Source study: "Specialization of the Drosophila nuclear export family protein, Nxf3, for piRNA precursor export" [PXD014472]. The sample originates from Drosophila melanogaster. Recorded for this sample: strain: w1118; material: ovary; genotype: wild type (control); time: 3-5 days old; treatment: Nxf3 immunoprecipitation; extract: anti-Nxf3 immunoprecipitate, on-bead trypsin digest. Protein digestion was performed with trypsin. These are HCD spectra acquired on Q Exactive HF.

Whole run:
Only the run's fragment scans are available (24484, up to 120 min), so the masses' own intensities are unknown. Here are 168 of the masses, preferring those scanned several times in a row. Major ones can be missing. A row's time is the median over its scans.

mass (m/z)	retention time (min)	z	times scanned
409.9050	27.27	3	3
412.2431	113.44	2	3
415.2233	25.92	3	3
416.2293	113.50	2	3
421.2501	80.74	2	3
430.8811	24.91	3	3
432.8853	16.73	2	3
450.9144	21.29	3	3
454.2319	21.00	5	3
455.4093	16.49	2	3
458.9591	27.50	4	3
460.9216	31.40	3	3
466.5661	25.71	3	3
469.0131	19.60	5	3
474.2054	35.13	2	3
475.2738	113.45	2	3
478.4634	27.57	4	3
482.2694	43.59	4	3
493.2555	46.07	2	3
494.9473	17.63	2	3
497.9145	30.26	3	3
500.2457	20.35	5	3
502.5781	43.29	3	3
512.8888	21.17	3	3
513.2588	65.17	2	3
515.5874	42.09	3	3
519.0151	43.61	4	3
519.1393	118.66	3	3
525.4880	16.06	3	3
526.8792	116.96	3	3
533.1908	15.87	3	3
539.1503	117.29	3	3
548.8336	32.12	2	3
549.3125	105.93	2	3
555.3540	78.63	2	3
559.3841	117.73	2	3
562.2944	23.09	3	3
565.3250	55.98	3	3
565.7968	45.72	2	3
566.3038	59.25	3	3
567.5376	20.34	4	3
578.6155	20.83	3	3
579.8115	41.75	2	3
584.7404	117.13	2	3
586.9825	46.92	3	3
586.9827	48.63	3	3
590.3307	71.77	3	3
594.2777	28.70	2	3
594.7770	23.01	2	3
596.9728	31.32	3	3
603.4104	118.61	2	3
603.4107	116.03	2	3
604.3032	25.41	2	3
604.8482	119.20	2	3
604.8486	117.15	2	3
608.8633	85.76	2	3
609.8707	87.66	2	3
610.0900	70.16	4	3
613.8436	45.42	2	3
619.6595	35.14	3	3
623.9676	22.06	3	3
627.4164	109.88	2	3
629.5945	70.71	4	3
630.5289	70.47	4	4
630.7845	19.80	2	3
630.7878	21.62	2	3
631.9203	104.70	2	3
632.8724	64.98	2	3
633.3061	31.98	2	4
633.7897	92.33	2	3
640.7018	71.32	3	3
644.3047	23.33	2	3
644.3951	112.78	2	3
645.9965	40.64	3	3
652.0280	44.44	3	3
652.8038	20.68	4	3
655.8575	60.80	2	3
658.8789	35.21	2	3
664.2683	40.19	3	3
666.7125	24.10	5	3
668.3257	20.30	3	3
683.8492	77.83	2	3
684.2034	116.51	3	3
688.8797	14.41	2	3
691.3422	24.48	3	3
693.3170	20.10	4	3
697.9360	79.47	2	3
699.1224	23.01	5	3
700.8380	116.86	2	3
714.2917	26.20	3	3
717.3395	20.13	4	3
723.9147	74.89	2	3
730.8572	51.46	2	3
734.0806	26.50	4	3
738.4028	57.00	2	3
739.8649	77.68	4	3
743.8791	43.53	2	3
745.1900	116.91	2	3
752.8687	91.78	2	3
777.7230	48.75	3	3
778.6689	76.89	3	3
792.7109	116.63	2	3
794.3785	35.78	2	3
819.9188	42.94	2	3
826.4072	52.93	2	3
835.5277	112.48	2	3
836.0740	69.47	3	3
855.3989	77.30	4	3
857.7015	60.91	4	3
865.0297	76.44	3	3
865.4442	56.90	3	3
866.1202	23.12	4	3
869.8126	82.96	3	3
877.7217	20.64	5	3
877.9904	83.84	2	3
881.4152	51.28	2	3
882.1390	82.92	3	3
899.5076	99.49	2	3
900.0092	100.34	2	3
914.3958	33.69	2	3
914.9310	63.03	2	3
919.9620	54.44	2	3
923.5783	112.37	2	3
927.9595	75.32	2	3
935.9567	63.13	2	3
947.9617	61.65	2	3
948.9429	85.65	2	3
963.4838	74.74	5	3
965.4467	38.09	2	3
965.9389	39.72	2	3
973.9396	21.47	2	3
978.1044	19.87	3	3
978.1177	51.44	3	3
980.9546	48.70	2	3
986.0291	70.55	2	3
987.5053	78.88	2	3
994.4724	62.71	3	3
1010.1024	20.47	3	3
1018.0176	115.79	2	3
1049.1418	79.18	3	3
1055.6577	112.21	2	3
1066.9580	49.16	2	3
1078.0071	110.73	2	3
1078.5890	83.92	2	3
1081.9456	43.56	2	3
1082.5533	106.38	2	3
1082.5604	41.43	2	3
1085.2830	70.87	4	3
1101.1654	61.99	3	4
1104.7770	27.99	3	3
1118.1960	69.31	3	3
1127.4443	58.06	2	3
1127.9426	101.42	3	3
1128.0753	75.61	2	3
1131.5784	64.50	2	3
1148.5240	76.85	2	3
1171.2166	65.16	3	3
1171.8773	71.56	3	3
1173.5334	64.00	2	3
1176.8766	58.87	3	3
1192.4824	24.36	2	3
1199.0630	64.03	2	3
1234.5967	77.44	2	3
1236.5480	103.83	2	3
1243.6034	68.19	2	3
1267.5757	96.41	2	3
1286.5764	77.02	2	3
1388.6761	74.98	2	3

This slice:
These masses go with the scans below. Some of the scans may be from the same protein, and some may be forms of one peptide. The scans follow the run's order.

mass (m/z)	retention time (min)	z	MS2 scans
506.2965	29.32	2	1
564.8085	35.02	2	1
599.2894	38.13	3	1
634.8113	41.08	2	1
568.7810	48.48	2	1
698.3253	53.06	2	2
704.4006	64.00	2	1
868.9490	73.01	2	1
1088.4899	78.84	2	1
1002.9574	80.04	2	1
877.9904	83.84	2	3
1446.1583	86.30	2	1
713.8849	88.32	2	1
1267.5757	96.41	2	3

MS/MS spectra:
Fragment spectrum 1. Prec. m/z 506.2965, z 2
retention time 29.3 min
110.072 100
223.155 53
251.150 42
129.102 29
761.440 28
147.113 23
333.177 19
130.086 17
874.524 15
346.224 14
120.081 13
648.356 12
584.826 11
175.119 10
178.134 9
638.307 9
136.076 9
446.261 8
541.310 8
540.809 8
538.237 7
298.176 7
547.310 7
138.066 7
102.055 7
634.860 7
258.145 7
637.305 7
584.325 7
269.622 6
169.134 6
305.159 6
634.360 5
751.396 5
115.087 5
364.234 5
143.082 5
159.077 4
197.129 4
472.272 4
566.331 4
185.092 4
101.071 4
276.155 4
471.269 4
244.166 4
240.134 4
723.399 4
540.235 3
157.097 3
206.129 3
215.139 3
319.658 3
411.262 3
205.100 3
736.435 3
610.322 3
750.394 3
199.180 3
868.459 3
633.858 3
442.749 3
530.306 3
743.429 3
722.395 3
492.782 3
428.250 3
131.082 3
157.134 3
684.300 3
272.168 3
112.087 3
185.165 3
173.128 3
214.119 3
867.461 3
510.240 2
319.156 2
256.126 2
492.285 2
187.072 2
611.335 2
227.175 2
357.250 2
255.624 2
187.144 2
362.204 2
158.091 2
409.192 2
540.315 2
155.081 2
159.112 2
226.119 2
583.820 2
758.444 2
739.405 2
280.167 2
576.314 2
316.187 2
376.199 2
Annotated peaks: 147.113 [y1]; 276.155 [y2]; 333.177 [y3]; 446.261 [y4]; 547.310 [y5]; 648.356 [y6]; 761.440 [y7]; 874.524 [y8]; 251.150 [b2]; 364.234 [b3]; 566.331 [b5]; 736.435 [b7]; 129.102 [y1-18]; 130.086 [y1-17]; 258.145 [y2-18]; 428.250 [y4-18]; 743.429 [y7-18]; 346.224 [b3-18]; 223.155 [a2]; 159.077 [internal-GE-28]; 187.072 [internal-GE]; 187.144 [internal-LT-28]; 197.129 [internal-LT-18]; 199.180 [internal-LL-28]; 215.139 [internal-LT]; 227.175 [internal-LL]; 298.176 [internal-LTT-18]; 316.187 [internal-LTT]; 102.055 [E immonium]; 110.072 [H immonium]
Best hit: HLLTTLGEK
How sure: confident

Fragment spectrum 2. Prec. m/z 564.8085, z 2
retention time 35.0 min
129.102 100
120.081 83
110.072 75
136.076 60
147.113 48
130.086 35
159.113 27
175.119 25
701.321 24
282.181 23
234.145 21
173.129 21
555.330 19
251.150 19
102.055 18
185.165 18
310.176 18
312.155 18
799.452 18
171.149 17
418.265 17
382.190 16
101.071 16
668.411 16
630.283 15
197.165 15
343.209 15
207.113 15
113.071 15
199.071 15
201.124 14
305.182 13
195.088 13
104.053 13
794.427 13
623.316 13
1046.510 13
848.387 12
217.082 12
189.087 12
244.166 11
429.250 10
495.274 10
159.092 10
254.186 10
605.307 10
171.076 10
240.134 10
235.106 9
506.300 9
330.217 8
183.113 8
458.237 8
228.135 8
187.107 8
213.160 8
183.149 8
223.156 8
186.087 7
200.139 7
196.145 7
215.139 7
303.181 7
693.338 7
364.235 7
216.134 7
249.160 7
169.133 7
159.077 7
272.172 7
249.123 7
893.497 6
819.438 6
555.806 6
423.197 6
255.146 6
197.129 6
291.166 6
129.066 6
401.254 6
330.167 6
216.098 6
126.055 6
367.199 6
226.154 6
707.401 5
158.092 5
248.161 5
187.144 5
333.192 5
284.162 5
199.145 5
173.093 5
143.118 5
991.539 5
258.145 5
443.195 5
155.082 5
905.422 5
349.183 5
Annotated peaks: 147.113 [y1]; 234.145 [y2]; 305.182 [y3]; 418.265 [y4]; 555.330 [y5]; 668.411 [y6]; 799.452 [y7]; 217.082 [b2]; 330.167 [b3]; 129.102 [y1-18]; 130.086 [y1-17]; 216.134 [y2-18]; 199.071 [b2-18]; 312.155 [b3-18]; 443.195 [b4-18]; 693.338 [b6-18]; 102.055 [a1]; 189.087 [a2]; 555.806 [p-18^2]; 364.235 [internal-LHI]; 382.190 [internal-MLH]; 495.274 [internal-IMLH]; 104.053 [M immonium]; 110.072 [H immonium]
Best hit: ESIMLHIASK
How sure: confident

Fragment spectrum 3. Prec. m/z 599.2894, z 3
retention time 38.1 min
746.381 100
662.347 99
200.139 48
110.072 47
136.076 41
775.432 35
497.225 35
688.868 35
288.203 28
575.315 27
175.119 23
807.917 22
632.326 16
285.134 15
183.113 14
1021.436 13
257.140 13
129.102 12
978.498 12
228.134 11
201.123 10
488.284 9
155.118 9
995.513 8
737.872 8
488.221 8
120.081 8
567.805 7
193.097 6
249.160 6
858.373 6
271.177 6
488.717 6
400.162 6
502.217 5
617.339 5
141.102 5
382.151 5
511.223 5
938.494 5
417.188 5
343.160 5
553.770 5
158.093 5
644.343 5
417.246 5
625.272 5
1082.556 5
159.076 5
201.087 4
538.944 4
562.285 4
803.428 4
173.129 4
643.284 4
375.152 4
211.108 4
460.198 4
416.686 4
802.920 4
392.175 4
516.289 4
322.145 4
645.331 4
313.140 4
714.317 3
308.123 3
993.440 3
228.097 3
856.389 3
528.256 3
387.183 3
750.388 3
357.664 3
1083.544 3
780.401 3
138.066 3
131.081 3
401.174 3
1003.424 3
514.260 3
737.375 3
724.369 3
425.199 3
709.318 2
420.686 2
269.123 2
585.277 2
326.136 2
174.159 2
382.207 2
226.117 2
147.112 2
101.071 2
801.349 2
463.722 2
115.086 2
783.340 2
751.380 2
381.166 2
Annotated peaks: 175.119 [y1]; 288.203 [y2]; 417.246 [y3]; 488.284 [y4]; 575.315 [y5]; 662.347 [y6]; 775.432 [y7]; 938.494 [y8]; 995.513 [y9]; 1082.556 [y10]; 285.134 [b2]; 400.162 [b3]; 528.256 [b4]; 643.284 [b5]; 322.145 [b5^2]; 714.317 [b6]; 357.664 [b6^2]; 801.349 [b7]; 858.373 [b8]; 1021.436 [b9]; 511.223 [b9^2]; 158.093 [y1-17]; 271.177 [y2-17]; 644.343 [y6-18]; 978.498 [y9-17]; 382.151 [b3-18]; 625.272 [b5-18]; 313.140 [b5-18^2]; 783.340 [b7-18]; 392.175 [b7-18^2]; 420.686 [b8-18^2]; 1003.424 [b9-18]; 502.217 [b9-18^2]; 257.140 [a2]; 993.440 [a9]; 131.081 [internal-AS-28]; 159.076 [internal-AS]; 173.129 [internal-IS-28]; 183.113 [internal-IS-18]; 201.087 [internal-AE]; 201.123 [internal-IS]; 308.123 [internal-SGY]; 375.152 [internal-SSAE]; 110.072 [H immonium]; 120.081 [F immonium]; 136.076 [Y immonium]
Best hit: HFDKDASGYISSAELR
How sure: fairly confident

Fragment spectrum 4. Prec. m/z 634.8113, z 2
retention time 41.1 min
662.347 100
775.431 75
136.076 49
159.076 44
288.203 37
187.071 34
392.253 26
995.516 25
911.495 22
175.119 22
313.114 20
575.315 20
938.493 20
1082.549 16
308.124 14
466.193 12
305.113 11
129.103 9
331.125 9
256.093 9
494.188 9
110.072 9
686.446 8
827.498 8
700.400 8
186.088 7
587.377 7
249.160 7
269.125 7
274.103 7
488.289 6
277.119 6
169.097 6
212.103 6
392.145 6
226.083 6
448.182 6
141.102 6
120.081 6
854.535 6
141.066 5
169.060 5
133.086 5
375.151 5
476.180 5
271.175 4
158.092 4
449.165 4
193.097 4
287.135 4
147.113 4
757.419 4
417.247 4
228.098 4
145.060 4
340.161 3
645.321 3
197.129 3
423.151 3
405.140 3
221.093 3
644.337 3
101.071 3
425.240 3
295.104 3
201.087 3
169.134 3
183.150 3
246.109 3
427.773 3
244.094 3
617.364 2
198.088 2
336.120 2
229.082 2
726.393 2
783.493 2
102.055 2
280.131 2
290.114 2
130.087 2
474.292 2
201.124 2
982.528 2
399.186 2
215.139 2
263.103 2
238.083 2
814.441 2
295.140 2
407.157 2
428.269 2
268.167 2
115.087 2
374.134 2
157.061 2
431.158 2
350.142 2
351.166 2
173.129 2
Relative to scan 3, the neutral mass is about 527.24 Da lighter. Recurring here: scan 3's y2, y3, y5, y6, y7, y8, y9 and y10. Shifted by that mass: that scan's b7 to 274.103 (b3 here), b9 to 494.188 (b5 here).
Annotated peaks: 175.119 [y1]; 288.203 [y2]; 417.247 [y3]; 575.315 [y5]; 662.347 [y6]; 775.431 [y7]; 938.493 [y8]; 995.516 [y9]; 1082.549 [y10]; 187.071 [b2]; 274.103 [b3]; 331.125 [b4]; 494.188 [b5]; 158.092 [y1-17]; 271.175 [y2-17]; 644.337 [y6-18]; 645.321 [y6-17]; 757.419 [y7-18]; 169.060 [b2-18]; 256.093 [b3-18]; 313.114 [b4-18]; 476.180 [b5-18]; 159.076 [a2]; 246.109 [a3]; 466.193 [a5]; 145.060 [internal-SG]; 173.129 [internal-IS-28]; 193.097 [internal-GY-28]; 201.087 [internal-AE]; 201.124 [internal-IS]; 221.093 [internal-GY]; 290.114 [internal-SGY-18]; 308.124 [internal-SGY]; 375.151 [internal-SSAE]; 102.055 [E immonium]; 136.076 [Y immonium]
Best hit: DASGYISSAELR
How sure: confident

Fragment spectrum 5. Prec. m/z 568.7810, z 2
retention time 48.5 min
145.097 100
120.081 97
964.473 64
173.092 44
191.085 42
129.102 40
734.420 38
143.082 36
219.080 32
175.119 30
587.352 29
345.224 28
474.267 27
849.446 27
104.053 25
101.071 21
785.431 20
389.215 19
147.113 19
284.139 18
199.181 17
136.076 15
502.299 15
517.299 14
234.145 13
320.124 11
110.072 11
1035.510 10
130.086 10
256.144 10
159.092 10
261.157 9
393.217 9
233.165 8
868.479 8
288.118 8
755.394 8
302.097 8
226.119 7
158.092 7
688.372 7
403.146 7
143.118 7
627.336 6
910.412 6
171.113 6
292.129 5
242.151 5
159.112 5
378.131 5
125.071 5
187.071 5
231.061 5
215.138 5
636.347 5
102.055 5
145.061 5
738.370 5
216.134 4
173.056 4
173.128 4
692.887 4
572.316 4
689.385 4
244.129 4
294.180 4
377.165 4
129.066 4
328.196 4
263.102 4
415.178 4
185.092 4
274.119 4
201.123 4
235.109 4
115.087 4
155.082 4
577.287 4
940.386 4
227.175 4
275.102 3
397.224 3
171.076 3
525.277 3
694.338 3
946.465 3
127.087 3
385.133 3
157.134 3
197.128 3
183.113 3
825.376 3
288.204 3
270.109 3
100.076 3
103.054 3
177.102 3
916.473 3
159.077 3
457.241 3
Annotated peaks: 175.119 [y1]; 288.204 [y2]; 345.224 [y3]; 474.267 [y4]; 587.352 [y5]; 294.180 [y5^2]; 734.420 [y6]; 849.446 [y7]; 964.473 [y8]; 1035.510 [y9]; 173.092 [b2]; 288.118 [b3]; 403.146 [b4]; 158.092 [y1-17]; 328.196 [y3-17]; 457.241 [y4-17]; 946.465 [y8-18]; 155.082 [b2-18]; 270.109 [b3-18]; 385.133 [b4-18]; 145.097 [a2]; 143.118 [internal-GL-28]; 159.077 [internal-AD-28]; 171.113 [internal-GL]; 187.071 [internal-AD]; 231.061 [internal-DD]; 233.165 [internal-FI-28]; 235.109 [internal-DF-28]; 261.157 [internal-FI]; 263.102 [internal-DF]; 302.097 [internal-ADD]; 378.131 [internal-DDF]; 102.055 [E immonium]; 120.081 [F immonium]
Best hit: TADDFIEGLR
How sure: confident

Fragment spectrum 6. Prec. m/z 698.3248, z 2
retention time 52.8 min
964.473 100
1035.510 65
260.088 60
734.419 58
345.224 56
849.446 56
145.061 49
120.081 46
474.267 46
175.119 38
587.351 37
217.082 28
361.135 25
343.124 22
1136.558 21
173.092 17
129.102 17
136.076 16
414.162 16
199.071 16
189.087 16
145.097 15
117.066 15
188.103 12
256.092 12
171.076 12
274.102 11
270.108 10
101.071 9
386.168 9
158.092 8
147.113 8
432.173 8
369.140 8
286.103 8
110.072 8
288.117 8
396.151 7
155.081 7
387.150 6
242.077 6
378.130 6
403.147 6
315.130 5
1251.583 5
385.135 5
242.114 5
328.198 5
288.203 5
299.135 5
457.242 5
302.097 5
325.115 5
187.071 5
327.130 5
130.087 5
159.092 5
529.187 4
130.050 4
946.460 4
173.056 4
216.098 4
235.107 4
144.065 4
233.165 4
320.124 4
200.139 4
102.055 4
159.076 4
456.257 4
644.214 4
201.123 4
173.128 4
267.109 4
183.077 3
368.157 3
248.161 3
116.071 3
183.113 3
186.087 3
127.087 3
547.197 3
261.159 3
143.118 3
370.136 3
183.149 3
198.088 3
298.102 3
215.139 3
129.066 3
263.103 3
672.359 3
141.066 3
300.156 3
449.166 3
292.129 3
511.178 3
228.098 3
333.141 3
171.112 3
Against scan 5, this peptide measures about 259.09 Da heavier. The peaks in common include that scan's y2, y3, y4, y5, y6, y7, y8 and y9. Shifted by that mass: that scan's b2 to 432.173 (b5 here), b3 to 547.197 (b6 here).
Annotated peaks: 175.119 [y1]; 288.203 [y2]; 345.224 [y3]; 474.267 [y4]; 587.351 [y5]; 734.419 [y6]; 849.446 [y7]; 964.473 [y8]; 1035.510 [y9]; 1136.558 [y10]; 1251.583 [y11]; 145.061 [b2]; 260.088 [b3]; 361.135 [b4]; 432.173 [b5]; 547.197 [b6]; 158.092 [y1-17]; 328.198 [y3-17]; 456.257 [y4-18]; 457.242 [y4-17]; 946.460 [y8-18]; 242.077 [b3-18]; 343.124 [b4-18]; 414.162 [b5-18]; 529.187 [b6-18]; 644.214 [b7-18]; 117.066 [a2]; 333.141 [a4]; 143.118 [internal-GL-28]; 145.097 [internal-TA-28]; 155.081 [internal-TA-18]; 159.076 [internal-AD-28]; 171.112 [internal-GL]; 173.056 [internal-GD]; 173.092 [internal-TA]; 187.071 [internal-AD]; 189.087 [internal-DT-28]; 199.071 [internal-DT-18]; 217.082 [internal-DT]; 233.165 [internal-FI-28]; 235.107 [internal-DF-28]; 256.092 [internal-GDT-18]; 261.159 [internal-FI]; 263.103 [internal-DF]; 270.108 [internal-DTA-18]; 274.102 [internal-GDT]; 288.117 [internal-DTA]; 300.156 [internal-IEG]; 302.097 [internal-ADD]; 378.130 [internal-DDF]; 403.147 [internal-DTAD]; 449.166 [internal-ADDF]; 102.055 [E immonium]; 120.081 [F immonium]
Best hit: SGDTADDFIEGLR
How sure: confident

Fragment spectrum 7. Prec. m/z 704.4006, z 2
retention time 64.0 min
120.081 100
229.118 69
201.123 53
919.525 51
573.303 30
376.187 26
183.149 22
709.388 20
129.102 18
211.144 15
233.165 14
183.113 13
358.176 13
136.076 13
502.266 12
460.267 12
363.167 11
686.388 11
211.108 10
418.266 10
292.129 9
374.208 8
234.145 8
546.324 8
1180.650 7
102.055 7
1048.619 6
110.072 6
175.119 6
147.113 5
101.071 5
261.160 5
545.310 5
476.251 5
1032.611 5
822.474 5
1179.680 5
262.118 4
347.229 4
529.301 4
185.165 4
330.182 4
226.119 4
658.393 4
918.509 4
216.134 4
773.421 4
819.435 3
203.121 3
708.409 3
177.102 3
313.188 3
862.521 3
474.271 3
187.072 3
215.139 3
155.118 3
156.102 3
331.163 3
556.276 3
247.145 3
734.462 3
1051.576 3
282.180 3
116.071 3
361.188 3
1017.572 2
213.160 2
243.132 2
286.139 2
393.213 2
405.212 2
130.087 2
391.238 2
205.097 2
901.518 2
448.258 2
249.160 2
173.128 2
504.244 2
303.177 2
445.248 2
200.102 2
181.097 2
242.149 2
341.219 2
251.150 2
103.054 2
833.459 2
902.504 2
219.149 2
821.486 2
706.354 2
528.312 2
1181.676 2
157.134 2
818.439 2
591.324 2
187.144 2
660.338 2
Annotated peaks: 147.113 [y1]; 234.145 [y2]; 347.229 [y3]; 418.266 [y4]; 546.324 [y5]; 709.388 [y6]; 822.474 [y7]; 919.525 [y8]; 460.267 [y8^2]; 1032.611 [y9]; 1179.680 [y10]; 229.118 [b2]; 376.187 [b3]; 129.102 [y1-18]; 130.087 [y1-17]; 216.134 [y2-18]; 528.312 [y5-18]; 529.301 [y5-17]; 901.518 [y8-18]; 902.504 [y8-17]; 211.108 [b2-18]; 358.176 [b3-18]; 102.055 [a1]; 201.123 [a2]; 183.149 [internal-LP-28]; 200.102 [internal-QA]; 211.144 [internal-LP]; 219.149 [internal-VF-28]; 233.165 [internal-FL-28]; 247.145 [internal-VF]; 261.160 [internal-FL]; 292.129 [internal-YQ]; 313.188 [internal-QAI]; 363.167 [internal-YQA]; 374.208 [internal-PIY]; 405.212 [internal-IYQ]; 476.251 [internal-IYQA]; 502.266 [internal-PIYQ]; 573.303 [internal-PIYQA]; 686.388 [internal-PIYQAI]; 101.071 [Q immonium]; 120.081 [F immonium]; 136.076 [Y immonium]
Best hit: EVFLPIYQAISK
How sure: confident

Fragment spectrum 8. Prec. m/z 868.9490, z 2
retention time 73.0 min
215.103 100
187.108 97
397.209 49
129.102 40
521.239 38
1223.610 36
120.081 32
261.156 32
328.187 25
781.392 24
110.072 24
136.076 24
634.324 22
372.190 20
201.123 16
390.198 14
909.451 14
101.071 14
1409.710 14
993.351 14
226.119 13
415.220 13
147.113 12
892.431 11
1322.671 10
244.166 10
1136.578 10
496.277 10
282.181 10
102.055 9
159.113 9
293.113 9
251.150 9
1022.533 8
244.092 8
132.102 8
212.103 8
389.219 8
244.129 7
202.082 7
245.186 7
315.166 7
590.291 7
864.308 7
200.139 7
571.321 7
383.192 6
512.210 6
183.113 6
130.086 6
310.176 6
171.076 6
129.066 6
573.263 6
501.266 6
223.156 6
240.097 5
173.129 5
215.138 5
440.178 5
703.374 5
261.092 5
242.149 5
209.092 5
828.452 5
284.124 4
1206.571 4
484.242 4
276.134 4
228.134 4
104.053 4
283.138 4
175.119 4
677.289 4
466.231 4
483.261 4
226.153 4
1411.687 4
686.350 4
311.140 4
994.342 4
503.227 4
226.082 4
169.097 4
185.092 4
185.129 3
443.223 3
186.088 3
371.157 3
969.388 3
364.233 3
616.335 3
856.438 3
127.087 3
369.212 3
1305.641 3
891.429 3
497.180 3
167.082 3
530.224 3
Annotated peaks: 147.113 [y1]; 261.156 [y2]; 390.198 [y3]; 521.239 [y4]; 634.324 [y5]; 781.392 [y6]; 909.451 [y7]; 1022.533 [y8]; 1136.578 [y9]; 1223.610 [y10]; 1322.671 [y11]; 1409.710 [y12]; 215.103 [b2]; 328.187 [b3]; 415.220 [b4]; 828.452 [b8]; 129.102 [y1-18]; 130.086 [y1-17]; 244.129 [y2-17]; 372.190 [y3-18]; 503.227 [y4-18]; 892.431 [y7-17]; 1305.641 [y11-17]; 310.176 [b3-18]; 397.209 [b4-18]; 496.277 [b5-18]; 187.108 [a2]; 173.129 [internal-LS-28]; 183.113 [internal-LS-18]; 200.139 [internal-NL-28]; 201.123 [internal-LS]; 202.082 [internal-SN]; 226.082 [internal-EN-18]; 228.134 [internal-NL]; 242.149 [internal-LQ]; 244.092 [internal-EN]; 261.092 [internal-ME]; 276.134 [internal-QF]; 315.166 [internal-SNL]; 389.219 [internal-LQF]; 443.223 [internal-SNLQ]; 101.071 [Q immonium]; 102.055 [E immonium]; 104.053 [M immonium]; 120.081 [F immonium]
Best hit: DVLSVSNLQFLMENK
How sure: confident

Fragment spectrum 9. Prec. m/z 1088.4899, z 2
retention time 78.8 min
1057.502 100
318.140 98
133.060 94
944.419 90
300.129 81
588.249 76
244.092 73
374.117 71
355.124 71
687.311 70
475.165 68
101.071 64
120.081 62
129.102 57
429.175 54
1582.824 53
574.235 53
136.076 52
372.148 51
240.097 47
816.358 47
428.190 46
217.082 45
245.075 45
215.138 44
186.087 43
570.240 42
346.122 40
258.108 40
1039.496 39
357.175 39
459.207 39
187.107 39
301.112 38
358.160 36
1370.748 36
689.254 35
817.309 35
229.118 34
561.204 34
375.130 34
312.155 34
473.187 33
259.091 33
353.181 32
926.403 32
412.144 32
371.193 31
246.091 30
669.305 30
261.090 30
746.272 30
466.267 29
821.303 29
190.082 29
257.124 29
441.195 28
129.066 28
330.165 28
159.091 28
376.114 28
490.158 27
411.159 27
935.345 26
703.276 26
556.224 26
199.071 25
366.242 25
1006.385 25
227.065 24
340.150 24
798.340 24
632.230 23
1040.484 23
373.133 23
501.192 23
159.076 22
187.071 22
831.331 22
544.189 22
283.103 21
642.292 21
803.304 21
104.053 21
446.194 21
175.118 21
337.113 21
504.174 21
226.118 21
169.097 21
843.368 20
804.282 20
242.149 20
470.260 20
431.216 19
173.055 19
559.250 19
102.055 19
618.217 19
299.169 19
Annotated peaks: 133.060 [y1]; 190.082 [y2]; 318.140 [y3]; 446.194 [y4]; 821.303 [y7]; 935.345 [y8]; 1006.385 [y9]; 215.138 [b2]; 330.165 [b3]; 459.207 [b4]; 588.249 [b5]; 687.311 [b6]; 816.358 [b7]; 944.419 [b8]; 1057.502 [b9]; 173.055 [y2-17]; 300.129 [y3-18]; 301.112 [y3-17]; 428.190 [y4-18]; 429.175 [y4-17]; 803.304 [y7-18]; 804.282 [y7-17]; 312.155 [b3-18]; 441.195 [b4-18]; 570.240 [b5-18]; 669.305 [b6-18]; 798.340 [b7-18]; 926.403 [b8-18]; 1039.496 [b9-18]; 1040.484 [b9-17]; 299.169 [internal-LAN]; 340.150 [internal-EEV-18]; 346.122 [internal-TDE]; 353.181 [internal-EQL-18]; 355.124 [internal-EDQ-18]; 357.175 [internal-VEQ]; 358.160 [internal-EEV]; 371.193 [internal-EQL]; 372.148 [internal-DQQ]; 373.133 [internal-EDQ]; 374.117 [internal-DEE]; 375.130 [internal-NME]; 376.114 [internal-MED]; 470.260 [internal-VEQL]; 473.187 [internal-DEEV]; 475.165 [internal-TDEE]; 490.158 [internal-NMED]; 501.192 [internal-EDQQ]; 504.174 [internal-MEDQ]; 101.071 [Q immonium]; 102.055 [E immonium]; 104.053 [M immonium]
Best hit: LTDEEVEQLLANMEDQQGN
How sure: confident

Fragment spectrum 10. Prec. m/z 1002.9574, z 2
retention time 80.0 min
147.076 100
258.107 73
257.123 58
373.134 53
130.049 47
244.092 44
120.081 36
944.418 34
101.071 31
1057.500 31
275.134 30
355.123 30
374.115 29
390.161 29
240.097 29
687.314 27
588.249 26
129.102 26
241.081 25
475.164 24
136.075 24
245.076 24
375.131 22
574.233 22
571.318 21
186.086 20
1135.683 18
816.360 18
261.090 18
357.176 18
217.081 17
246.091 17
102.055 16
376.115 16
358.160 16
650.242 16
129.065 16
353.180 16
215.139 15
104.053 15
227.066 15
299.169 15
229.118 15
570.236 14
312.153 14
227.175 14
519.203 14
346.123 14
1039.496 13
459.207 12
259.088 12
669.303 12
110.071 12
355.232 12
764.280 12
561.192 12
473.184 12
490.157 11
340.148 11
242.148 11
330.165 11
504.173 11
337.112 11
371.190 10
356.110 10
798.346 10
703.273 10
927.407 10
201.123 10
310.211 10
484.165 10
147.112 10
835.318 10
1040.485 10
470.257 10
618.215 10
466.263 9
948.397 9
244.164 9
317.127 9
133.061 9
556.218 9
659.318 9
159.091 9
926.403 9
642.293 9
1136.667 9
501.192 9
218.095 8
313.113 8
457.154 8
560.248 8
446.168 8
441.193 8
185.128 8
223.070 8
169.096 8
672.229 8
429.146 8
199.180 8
Against scan 9, the neutral mass is about 171.06 Da lighter. Shared peaks include that scan's b2, b3, b4, b5, b6, b7, b8 and b9. Shifted by that mass: that scan's y3 to 147.076 (y1 here), y4 to 275.134 (y2 here), y7 to 650.242 (y5 here), y8 to 764.280 (y6 here), y9 to 835.318 (y7 here).
Annotated peaks: 147.076 [y1]; 275.134 [y2]; 390.161 [y3]; 519.203 [y4]; 650.242 [y5]; 764.280 [y6]; 835.318 [y7]; 948.397 [y8]; 215.139 [b2]; 330.165 [b3]; 459.207 [b4]; 588.249 [b5]; 687.314 [b6]; 816.360 [b7]; 944.418 [b8]; 1057.500 [b9]; 129.065 [y1-18]; 130.049 [y1-17]; 257.123 [y2-18]; 258.107 [y2-17]; 373.134 [y3-17]; 501.192 [y4-18]; 312.153 [b3-18]; 441.193 [b4-18]; 570.236 [b5-18]; 669.303 [b6-18]; 798.346 [b7-18]; 926.403 [b8-18]; 1039.496 [b9-18]; 659.318 [a6]; 299.169 [internal-LAN]; 317.127 [internal-ANM]; 340.148 [internal-EEV-18]; 346.123 [internal-TDE]; 353.180 [internal-EQL-18]; 355.232 [internal-QLL]; 356.110 [internal-DEE-18]; 357.176 [internal-VEQ]; 358.160 [internal-EEV]; 371.190 [internal-EQL]; 374.115 [internal-DEE]; 375.131 [internal-NME]; 376.115 [internal-MED]; 446.168 [internal-ANME]; 470.257 [internal-VEQL]; 473.184 [internal-DEEV]; 475.164 [internal-TDEE]; 490.157 [internal-NMED]; 504.173 [internal-MEDQ]; 101.071 [Q immonium]; 102.055 [E immonium]; 104.053 [M immonium]; 927.407 [b8-18 M+1]
Best hit: LTDEEVEQLLANMEDQQ
How sure: confident

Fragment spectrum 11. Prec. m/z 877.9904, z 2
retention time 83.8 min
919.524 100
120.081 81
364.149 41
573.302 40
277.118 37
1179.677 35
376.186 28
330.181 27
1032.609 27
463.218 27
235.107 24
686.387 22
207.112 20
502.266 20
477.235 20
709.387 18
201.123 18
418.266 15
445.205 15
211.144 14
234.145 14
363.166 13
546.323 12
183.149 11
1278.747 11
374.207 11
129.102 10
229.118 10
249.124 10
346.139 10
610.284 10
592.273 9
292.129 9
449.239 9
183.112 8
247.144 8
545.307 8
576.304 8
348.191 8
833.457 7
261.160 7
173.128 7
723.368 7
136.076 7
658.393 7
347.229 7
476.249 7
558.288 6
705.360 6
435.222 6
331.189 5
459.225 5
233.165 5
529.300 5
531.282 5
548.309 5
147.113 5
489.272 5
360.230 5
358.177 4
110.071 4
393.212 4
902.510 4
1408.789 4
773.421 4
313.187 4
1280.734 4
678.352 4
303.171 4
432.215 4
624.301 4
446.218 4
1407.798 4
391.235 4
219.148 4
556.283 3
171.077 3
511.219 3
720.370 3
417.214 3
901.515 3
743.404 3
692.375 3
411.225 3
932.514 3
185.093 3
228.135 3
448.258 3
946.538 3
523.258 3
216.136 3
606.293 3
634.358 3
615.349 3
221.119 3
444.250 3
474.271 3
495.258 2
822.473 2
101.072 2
Against scan 7, the neutral mass is about 347.18 Da heavier. The peaks in common include scan 7's y3, y4, y5, y6, y7, y8, y9 and y10. Shifted by that mass: scan 7's b2 to 576.304 (b5 here), b3 to 723.368 (b6 here).
Annotated peaks: 147.113 [y1]; 234.145 [y2]; 347.229 [y3]; 418.266 [y4]; 546.323 [y5]; 709.387 [y6]; 822.473 [y7]; 919.524 [y8]; 1032.609 [y9]; 1179.677 [y10]; 1278.747 [y11]; 1407.798 [y12]; 201.123 [b2]; 348.191 [b3]; 477.235 [b4]; 576.304 [b5]; 723.368 [b6]; 129.102 [y1-18]; 216.136 [y2-18]; 529.300 [y5-17]; 901.515 [y8-18]; 183.112 [b2-18]; 330.181 [b3-18]; 459.225 [b4-18]; 558.288 [b5-18]; 705.360 [b6-18]; 173.128 [a2]; 449.239 [a4]; 548.309 [a5]; 183.149 [internal-LP-28]; 207.112 [internal-SF-28]; 211.144 [internal-LP]; 219.148 [internal-VF-28]; 229.118 [internal-EV]; 233.165 [internal-FL-28]; 235.107 [internal-SF]; 247.144 [internal-VF]; 249.124 [internal-FE-28]; 261.160 [internal-FL]; 277.118 [internal-FE]; 292.129 [internal-YQ]; 313.187 [internal-QAI]; 346.139 [internal-SFE-18]; 358.177 [internal-FEV-18]; 360.230 [internal-VFL]; 363.166 [internal-YQA]; 364.149 [internal-SFE]; 374.207 [internal-PIY]; 376.186 [internal-FEV]; 463.218 [internal-SFEV]; 476.249 [internal-IYQA]; 489.272 [internal-EVFL]; 502.266 [internal-PIYQ]; 523.258 [internal-FEVF]; 573.302 [internal-PIYQA]; 686.387 [internal-PIYQAI]; 101.072 [Q immonium]; 120.081 [F immonium]; 136.076 [Y immonium]; 1408.789 [y12 M+1]
Best hit: ISFEVFLPIYQAISK
How sure: confident

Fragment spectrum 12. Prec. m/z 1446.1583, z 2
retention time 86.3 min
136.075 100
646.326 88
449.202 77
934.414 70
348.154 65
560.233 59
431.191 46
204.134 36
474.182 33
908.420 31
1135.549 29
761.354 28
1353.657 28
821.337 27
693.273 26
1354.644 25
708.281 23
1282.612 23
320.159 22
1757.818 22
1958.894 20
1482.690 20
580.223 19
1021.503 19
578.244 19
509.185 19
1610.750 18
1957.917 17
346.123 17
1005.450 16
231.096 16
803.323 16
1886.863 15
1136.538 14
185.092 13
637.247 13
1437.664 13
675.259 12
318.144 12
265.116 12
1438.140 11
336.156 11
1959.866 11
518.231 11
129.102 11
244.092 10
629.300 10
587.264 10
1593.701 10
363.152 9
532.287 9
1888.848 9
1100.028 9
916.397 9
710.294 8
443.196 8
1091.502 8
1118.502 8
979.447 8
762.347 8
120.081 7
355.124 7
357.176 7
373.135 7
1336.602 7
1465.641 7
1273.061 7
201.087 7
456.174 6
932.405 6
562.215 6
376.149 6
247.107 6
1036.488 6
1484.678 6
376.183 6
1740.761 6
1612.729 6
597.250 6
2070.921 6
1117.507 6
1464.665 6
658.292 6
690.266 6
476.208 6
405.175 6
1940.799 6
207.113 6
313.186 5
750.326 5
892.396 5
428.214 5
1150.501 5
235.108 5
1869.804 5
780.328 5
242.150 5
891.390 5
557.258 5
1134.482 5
Annotated peaks: 204.134 [y2]; 376.183 [y4]; 532.287 [y5]; 646.326 [y6]; 761.354 [y7]; 908.420 [y8]; 1021.503 [y9]; 1135.549 [y10]; 1282.612 [y11]; 1353.657 [y12]; 1482.690 [y13]; 1610.750 [y14]; 1757.818 [y15]; 1886.863 [y16]; 1957.917 [y17]; 979.447 [y17^2]; 1100.028 [y19^2]; 185.092 [b2]; 348.154 [b3]; 449.202 [b4]; 578.244 [b5]; 693.273 [b6]; 821.337 [b7]; 934.414 [b8]; 1005.450 [b9]; 1134.482 [b10]; 129.102 [y1-18]; 629.300 [y6-17]; 891.390 [y8-17]; 1091.502 [y19-17^2]; 431.191 [b4-18]; 560.233 [b5-18]; 675.259 [b6-18]; 803.323 [b7-18]; 916.397 [b8-18]; 320.159 [a3]; 201.087 [internal-AE]; 207.113 [internal-AY-28]; 231.096 [internal-TE]; 235.108 [internal-AY]; 242.150 [internal-QL]; 244.092 [internal-DQ]; 247.107 [internal-YT-18]; 265.116 [internal-YT]; 313.186 [internal-QLA]; 318.144 [internal-AYT-18]; 336.156 [internal-AYT]; 346.123 [internal-TED]; 355.124 [internal-EDQ-18]; 357.176 [internal-DQL]; 373.135 [internal-EDQ]; 405.175 [internal-EFQ]; 428.214 [internal-DQLA]; 443.196 [internal-DNRG]; 474.182 [internal-TEDQ]; 509.185 [internal-YTED]; 120.081 [F immonium]; 136.075 [Y immonium]; 892.396 [y8-17 M+1]
Best hit: (ac)-AAYTEDQLAEFQEAFNLFDNRGDGK
How sure: confident

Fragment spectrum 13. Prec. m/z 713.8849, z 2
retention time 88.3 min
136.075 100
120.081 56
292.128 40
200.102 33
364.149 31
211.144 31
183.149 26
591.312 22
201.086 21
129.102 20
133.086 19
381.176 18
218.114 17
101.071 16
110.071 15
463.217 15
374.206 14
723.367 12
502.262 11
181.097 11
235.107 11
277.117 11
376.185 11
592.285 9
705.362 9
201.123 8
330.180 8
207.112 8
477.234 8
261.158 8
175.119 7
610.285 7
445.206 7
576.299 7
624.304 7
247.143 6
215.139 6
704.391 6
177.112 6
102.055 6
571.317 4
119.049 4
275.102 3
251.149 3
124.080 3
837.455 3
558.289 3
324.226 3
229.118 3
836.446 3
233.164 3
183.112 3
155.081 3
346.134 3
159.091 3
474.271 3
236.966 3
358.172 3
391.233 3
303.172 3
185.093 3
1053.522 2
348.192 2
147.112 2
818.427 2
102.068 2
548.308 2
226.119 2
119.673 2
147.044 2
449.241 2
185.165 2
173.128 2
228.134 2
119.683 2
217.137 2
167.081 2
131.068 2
Relative to scan 11, the neutral mass is about 328.21 Da lighter. Shared peaks include scan 11's b2, b3, b4, b5 and b6. Moved by the same mass: scan 11's y5 to 218.114 (y2 here), y6 to 381.176 (y3 here), y8 to 591.312 (y5 here), y9 to 704.391 (y6 here).
Annotated peaks: 218.114 [y2]; 381.176 [y3]; 591.312 [y5]; 704.391 [y6]; 201.123 [b2]; 348.192 [b3]; 477.234 [b4]; 576.299 [b5]; 723.367 [b6]; 836.446 [b7]; 200.102 [y2-18]; 201.086 [y2-17]; 364.149 [y3-17]; 183.112 [b2-18]; 330.180 [b3-18]; 558.289 [b5-18]; 173.128 [a2]; 449.241 [a4]; 548.308 [a5]; 705.362 [p-17^2]; 183.149 [internal-LP-28]; 207.112 [internal-SF-28]; 211.144 [internal-LP]; 229.118 [internal-EV]; 233.164 [internal-FL-28]; 235.107 [internal-SF]; 247.143 [internal-VF]; 261.158 [internal-FL]; 277.117 [internal-FE]; 292.128 [internal-YQ]; 324.226 [internal-LPI]; 374.206 [internal-PIY]; 376.185 [internal-FEV]; 463.217 [internal-SFEV]; 502.262 [internal-PIYQ]; 101.071 [Q immonium]; 102.055 [E immonium]; 120.081 [F immonium]; 136.075 [Y immonium]
Best hit: ISFEVFLPIYQA
How sure: confident

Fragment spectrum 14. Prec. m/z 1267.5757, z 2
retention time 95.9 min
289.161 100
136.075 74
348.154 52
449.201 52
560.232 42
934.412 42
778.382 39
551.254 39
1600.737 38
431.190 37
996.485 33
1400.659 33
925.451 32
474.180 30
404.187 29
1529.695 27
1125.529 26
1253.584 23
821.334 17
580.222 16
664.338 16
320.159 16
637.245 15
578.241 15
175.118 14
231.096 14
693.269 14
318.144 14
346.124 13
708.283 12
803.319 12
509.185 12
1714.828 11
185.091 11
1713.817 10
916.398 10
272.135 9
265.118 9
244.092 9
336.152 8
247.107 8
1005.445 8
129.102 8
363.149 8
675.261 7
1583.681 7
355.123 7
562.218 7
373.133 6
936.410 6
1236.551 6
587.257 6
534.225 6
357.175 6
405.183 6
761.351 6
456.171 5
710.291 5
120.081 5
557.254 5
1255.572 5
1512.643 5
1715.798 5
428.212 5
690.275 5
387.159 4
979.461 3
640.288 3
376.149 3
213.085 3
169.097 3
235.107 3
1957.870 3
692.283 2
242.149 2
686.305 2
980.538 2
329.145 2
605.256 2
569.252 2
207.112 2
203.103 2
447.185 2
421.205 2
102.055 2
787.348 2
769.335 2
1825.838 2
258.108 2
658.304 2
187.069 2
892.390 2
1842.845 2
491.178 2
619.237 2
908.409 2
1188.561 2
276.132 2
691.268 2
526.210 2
Against scan 12, this peptide measures about 357.17 Da lighter. Recurring here: that scan's b2, b3, b4, b5, b6, b7, b8 and b9. Moved by the same mass: scan 12's y5 to 175.118 (y1 here), y6 to 289.161 (y2 here), y7 to 404.187 (y3 here), y8 to 551.254 (y4 here), y9 to 664.338 (y5 here).
Annotated peaks: 175.118 [y1]; 289.161 [y2]; 404.187 [y3]; 551.254 [y4]; 664.338 [y5]; 778.382 [y6]; 925.451 [y7]; 996.485 [y8]; 1125.529 [y9]; 1253.584 [y10]; 1400.659 [y11]; 1529.695 [y12]; 1600.737 [y13]; 1713.817 [y14]; 185.091 [b2]; 348.154 [b3]; 449.201 [b4]; 578.241 [b5]; 693.269 [b6]; 821.334 [b7]; 934.412 [b8]; 1005.445 [b9]; 272.135 [y2-17]; 387.159 [y3-17]; 534.225 [y4-17]; 761.351 [y6-17]; 979.461 [y8-17]; 1236.551 [y10-17]; 431.190 [b4-18]; 560.232 [b5-18]; 675.261 [b6-18]; 803.319 [b7-18]; 916.398 [b8-18]; 320.159 [a3]; 421.205 [a4]; 203.103 [internal-TE-28]; 207.112 [internal-AY-28]; 213.085 [internal-TE-18]; 231.096 [internal-TE]; 235.107 [internal-AY]; 242.149 [internal-QL]; 244.092 [internal-DQ]; 247.107 [internal-YT-18]; 258.108 [internal-QE]; 265.118 [internal-YT]; 276.132 [internal-FQ]; 318.144 [internal-AYT-18]; 329.145 [internal-QEA]; 336.152 [internal-AYT]; 346.124 [internal-TED]; 355.123 [internal-EDQ-18]; 357.175 [internal-DQL]; 373.133 [internal-EDQ]; 428.212 [internal-DQLA]; 474.180 [internal-TEDQ]; 509.185 [internal-YTED]; 102.055 [E immonium]; 120.081 [F immonium]; 136.075 [Y immonium]; 1714.828 [y14 M+1]
Best hit: (ac)-AAYTEDQLAEFQEAFNLFDNR
How sure: confident

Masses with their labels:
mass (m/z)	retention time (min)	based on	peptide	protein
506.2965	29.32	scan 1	HLLTTLGEK	Mlc-c
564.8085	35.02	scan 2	ESIMLHIASK	Srp19
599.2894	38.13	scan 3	HFDKDASGYISSAELR	Mlc-c
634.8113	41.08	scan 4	DASGYISSAELR	Mlc-c
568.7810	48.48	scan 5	TADDFIEGLR	Mlc-c
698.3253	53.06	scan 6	SGDTADDFIEGLR	Mlc-c
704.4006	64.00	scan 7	EVFLPIYQAISK	Mlc-c
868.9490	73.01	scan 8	DVLSVSNLQFLMENK	Srp19
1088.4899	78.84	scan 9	LTDEEVEQLLANMEDQQGN	Mlc-c
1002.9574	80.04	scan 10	LTDEEVEQLLANMEDQQ	Mlc-c
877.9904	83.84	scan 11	ISFEVFLPIYQAISK	Mlc-c
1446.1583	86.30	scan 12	(ac)-AAYTEDQLAEFQEAFNLFDNRGDGK	Mlc-c
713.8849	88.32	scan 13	ISFEVFLPIYQA	Mlc-c
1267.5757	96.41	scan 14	(ac)-AAYTEDQLAEFQEAFNLFDNR	Mlc-c

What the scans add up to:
- Scans 1, 3, 4, 5, 6, 7, 9, 10, 11, 12, 13 and 14: 12 peptides of Myosin-2 essential light chain (Mlc-c, P54357). These scans cover residues 2-26, 61-75 and 78-134 of its 147 residues.
- Scans 2 and 8: 2 peptides of Signal recognition particle 19 kDa protein (Srp19, P49963). These scans cover residues 59-73 and 109-118 of its 160 residues.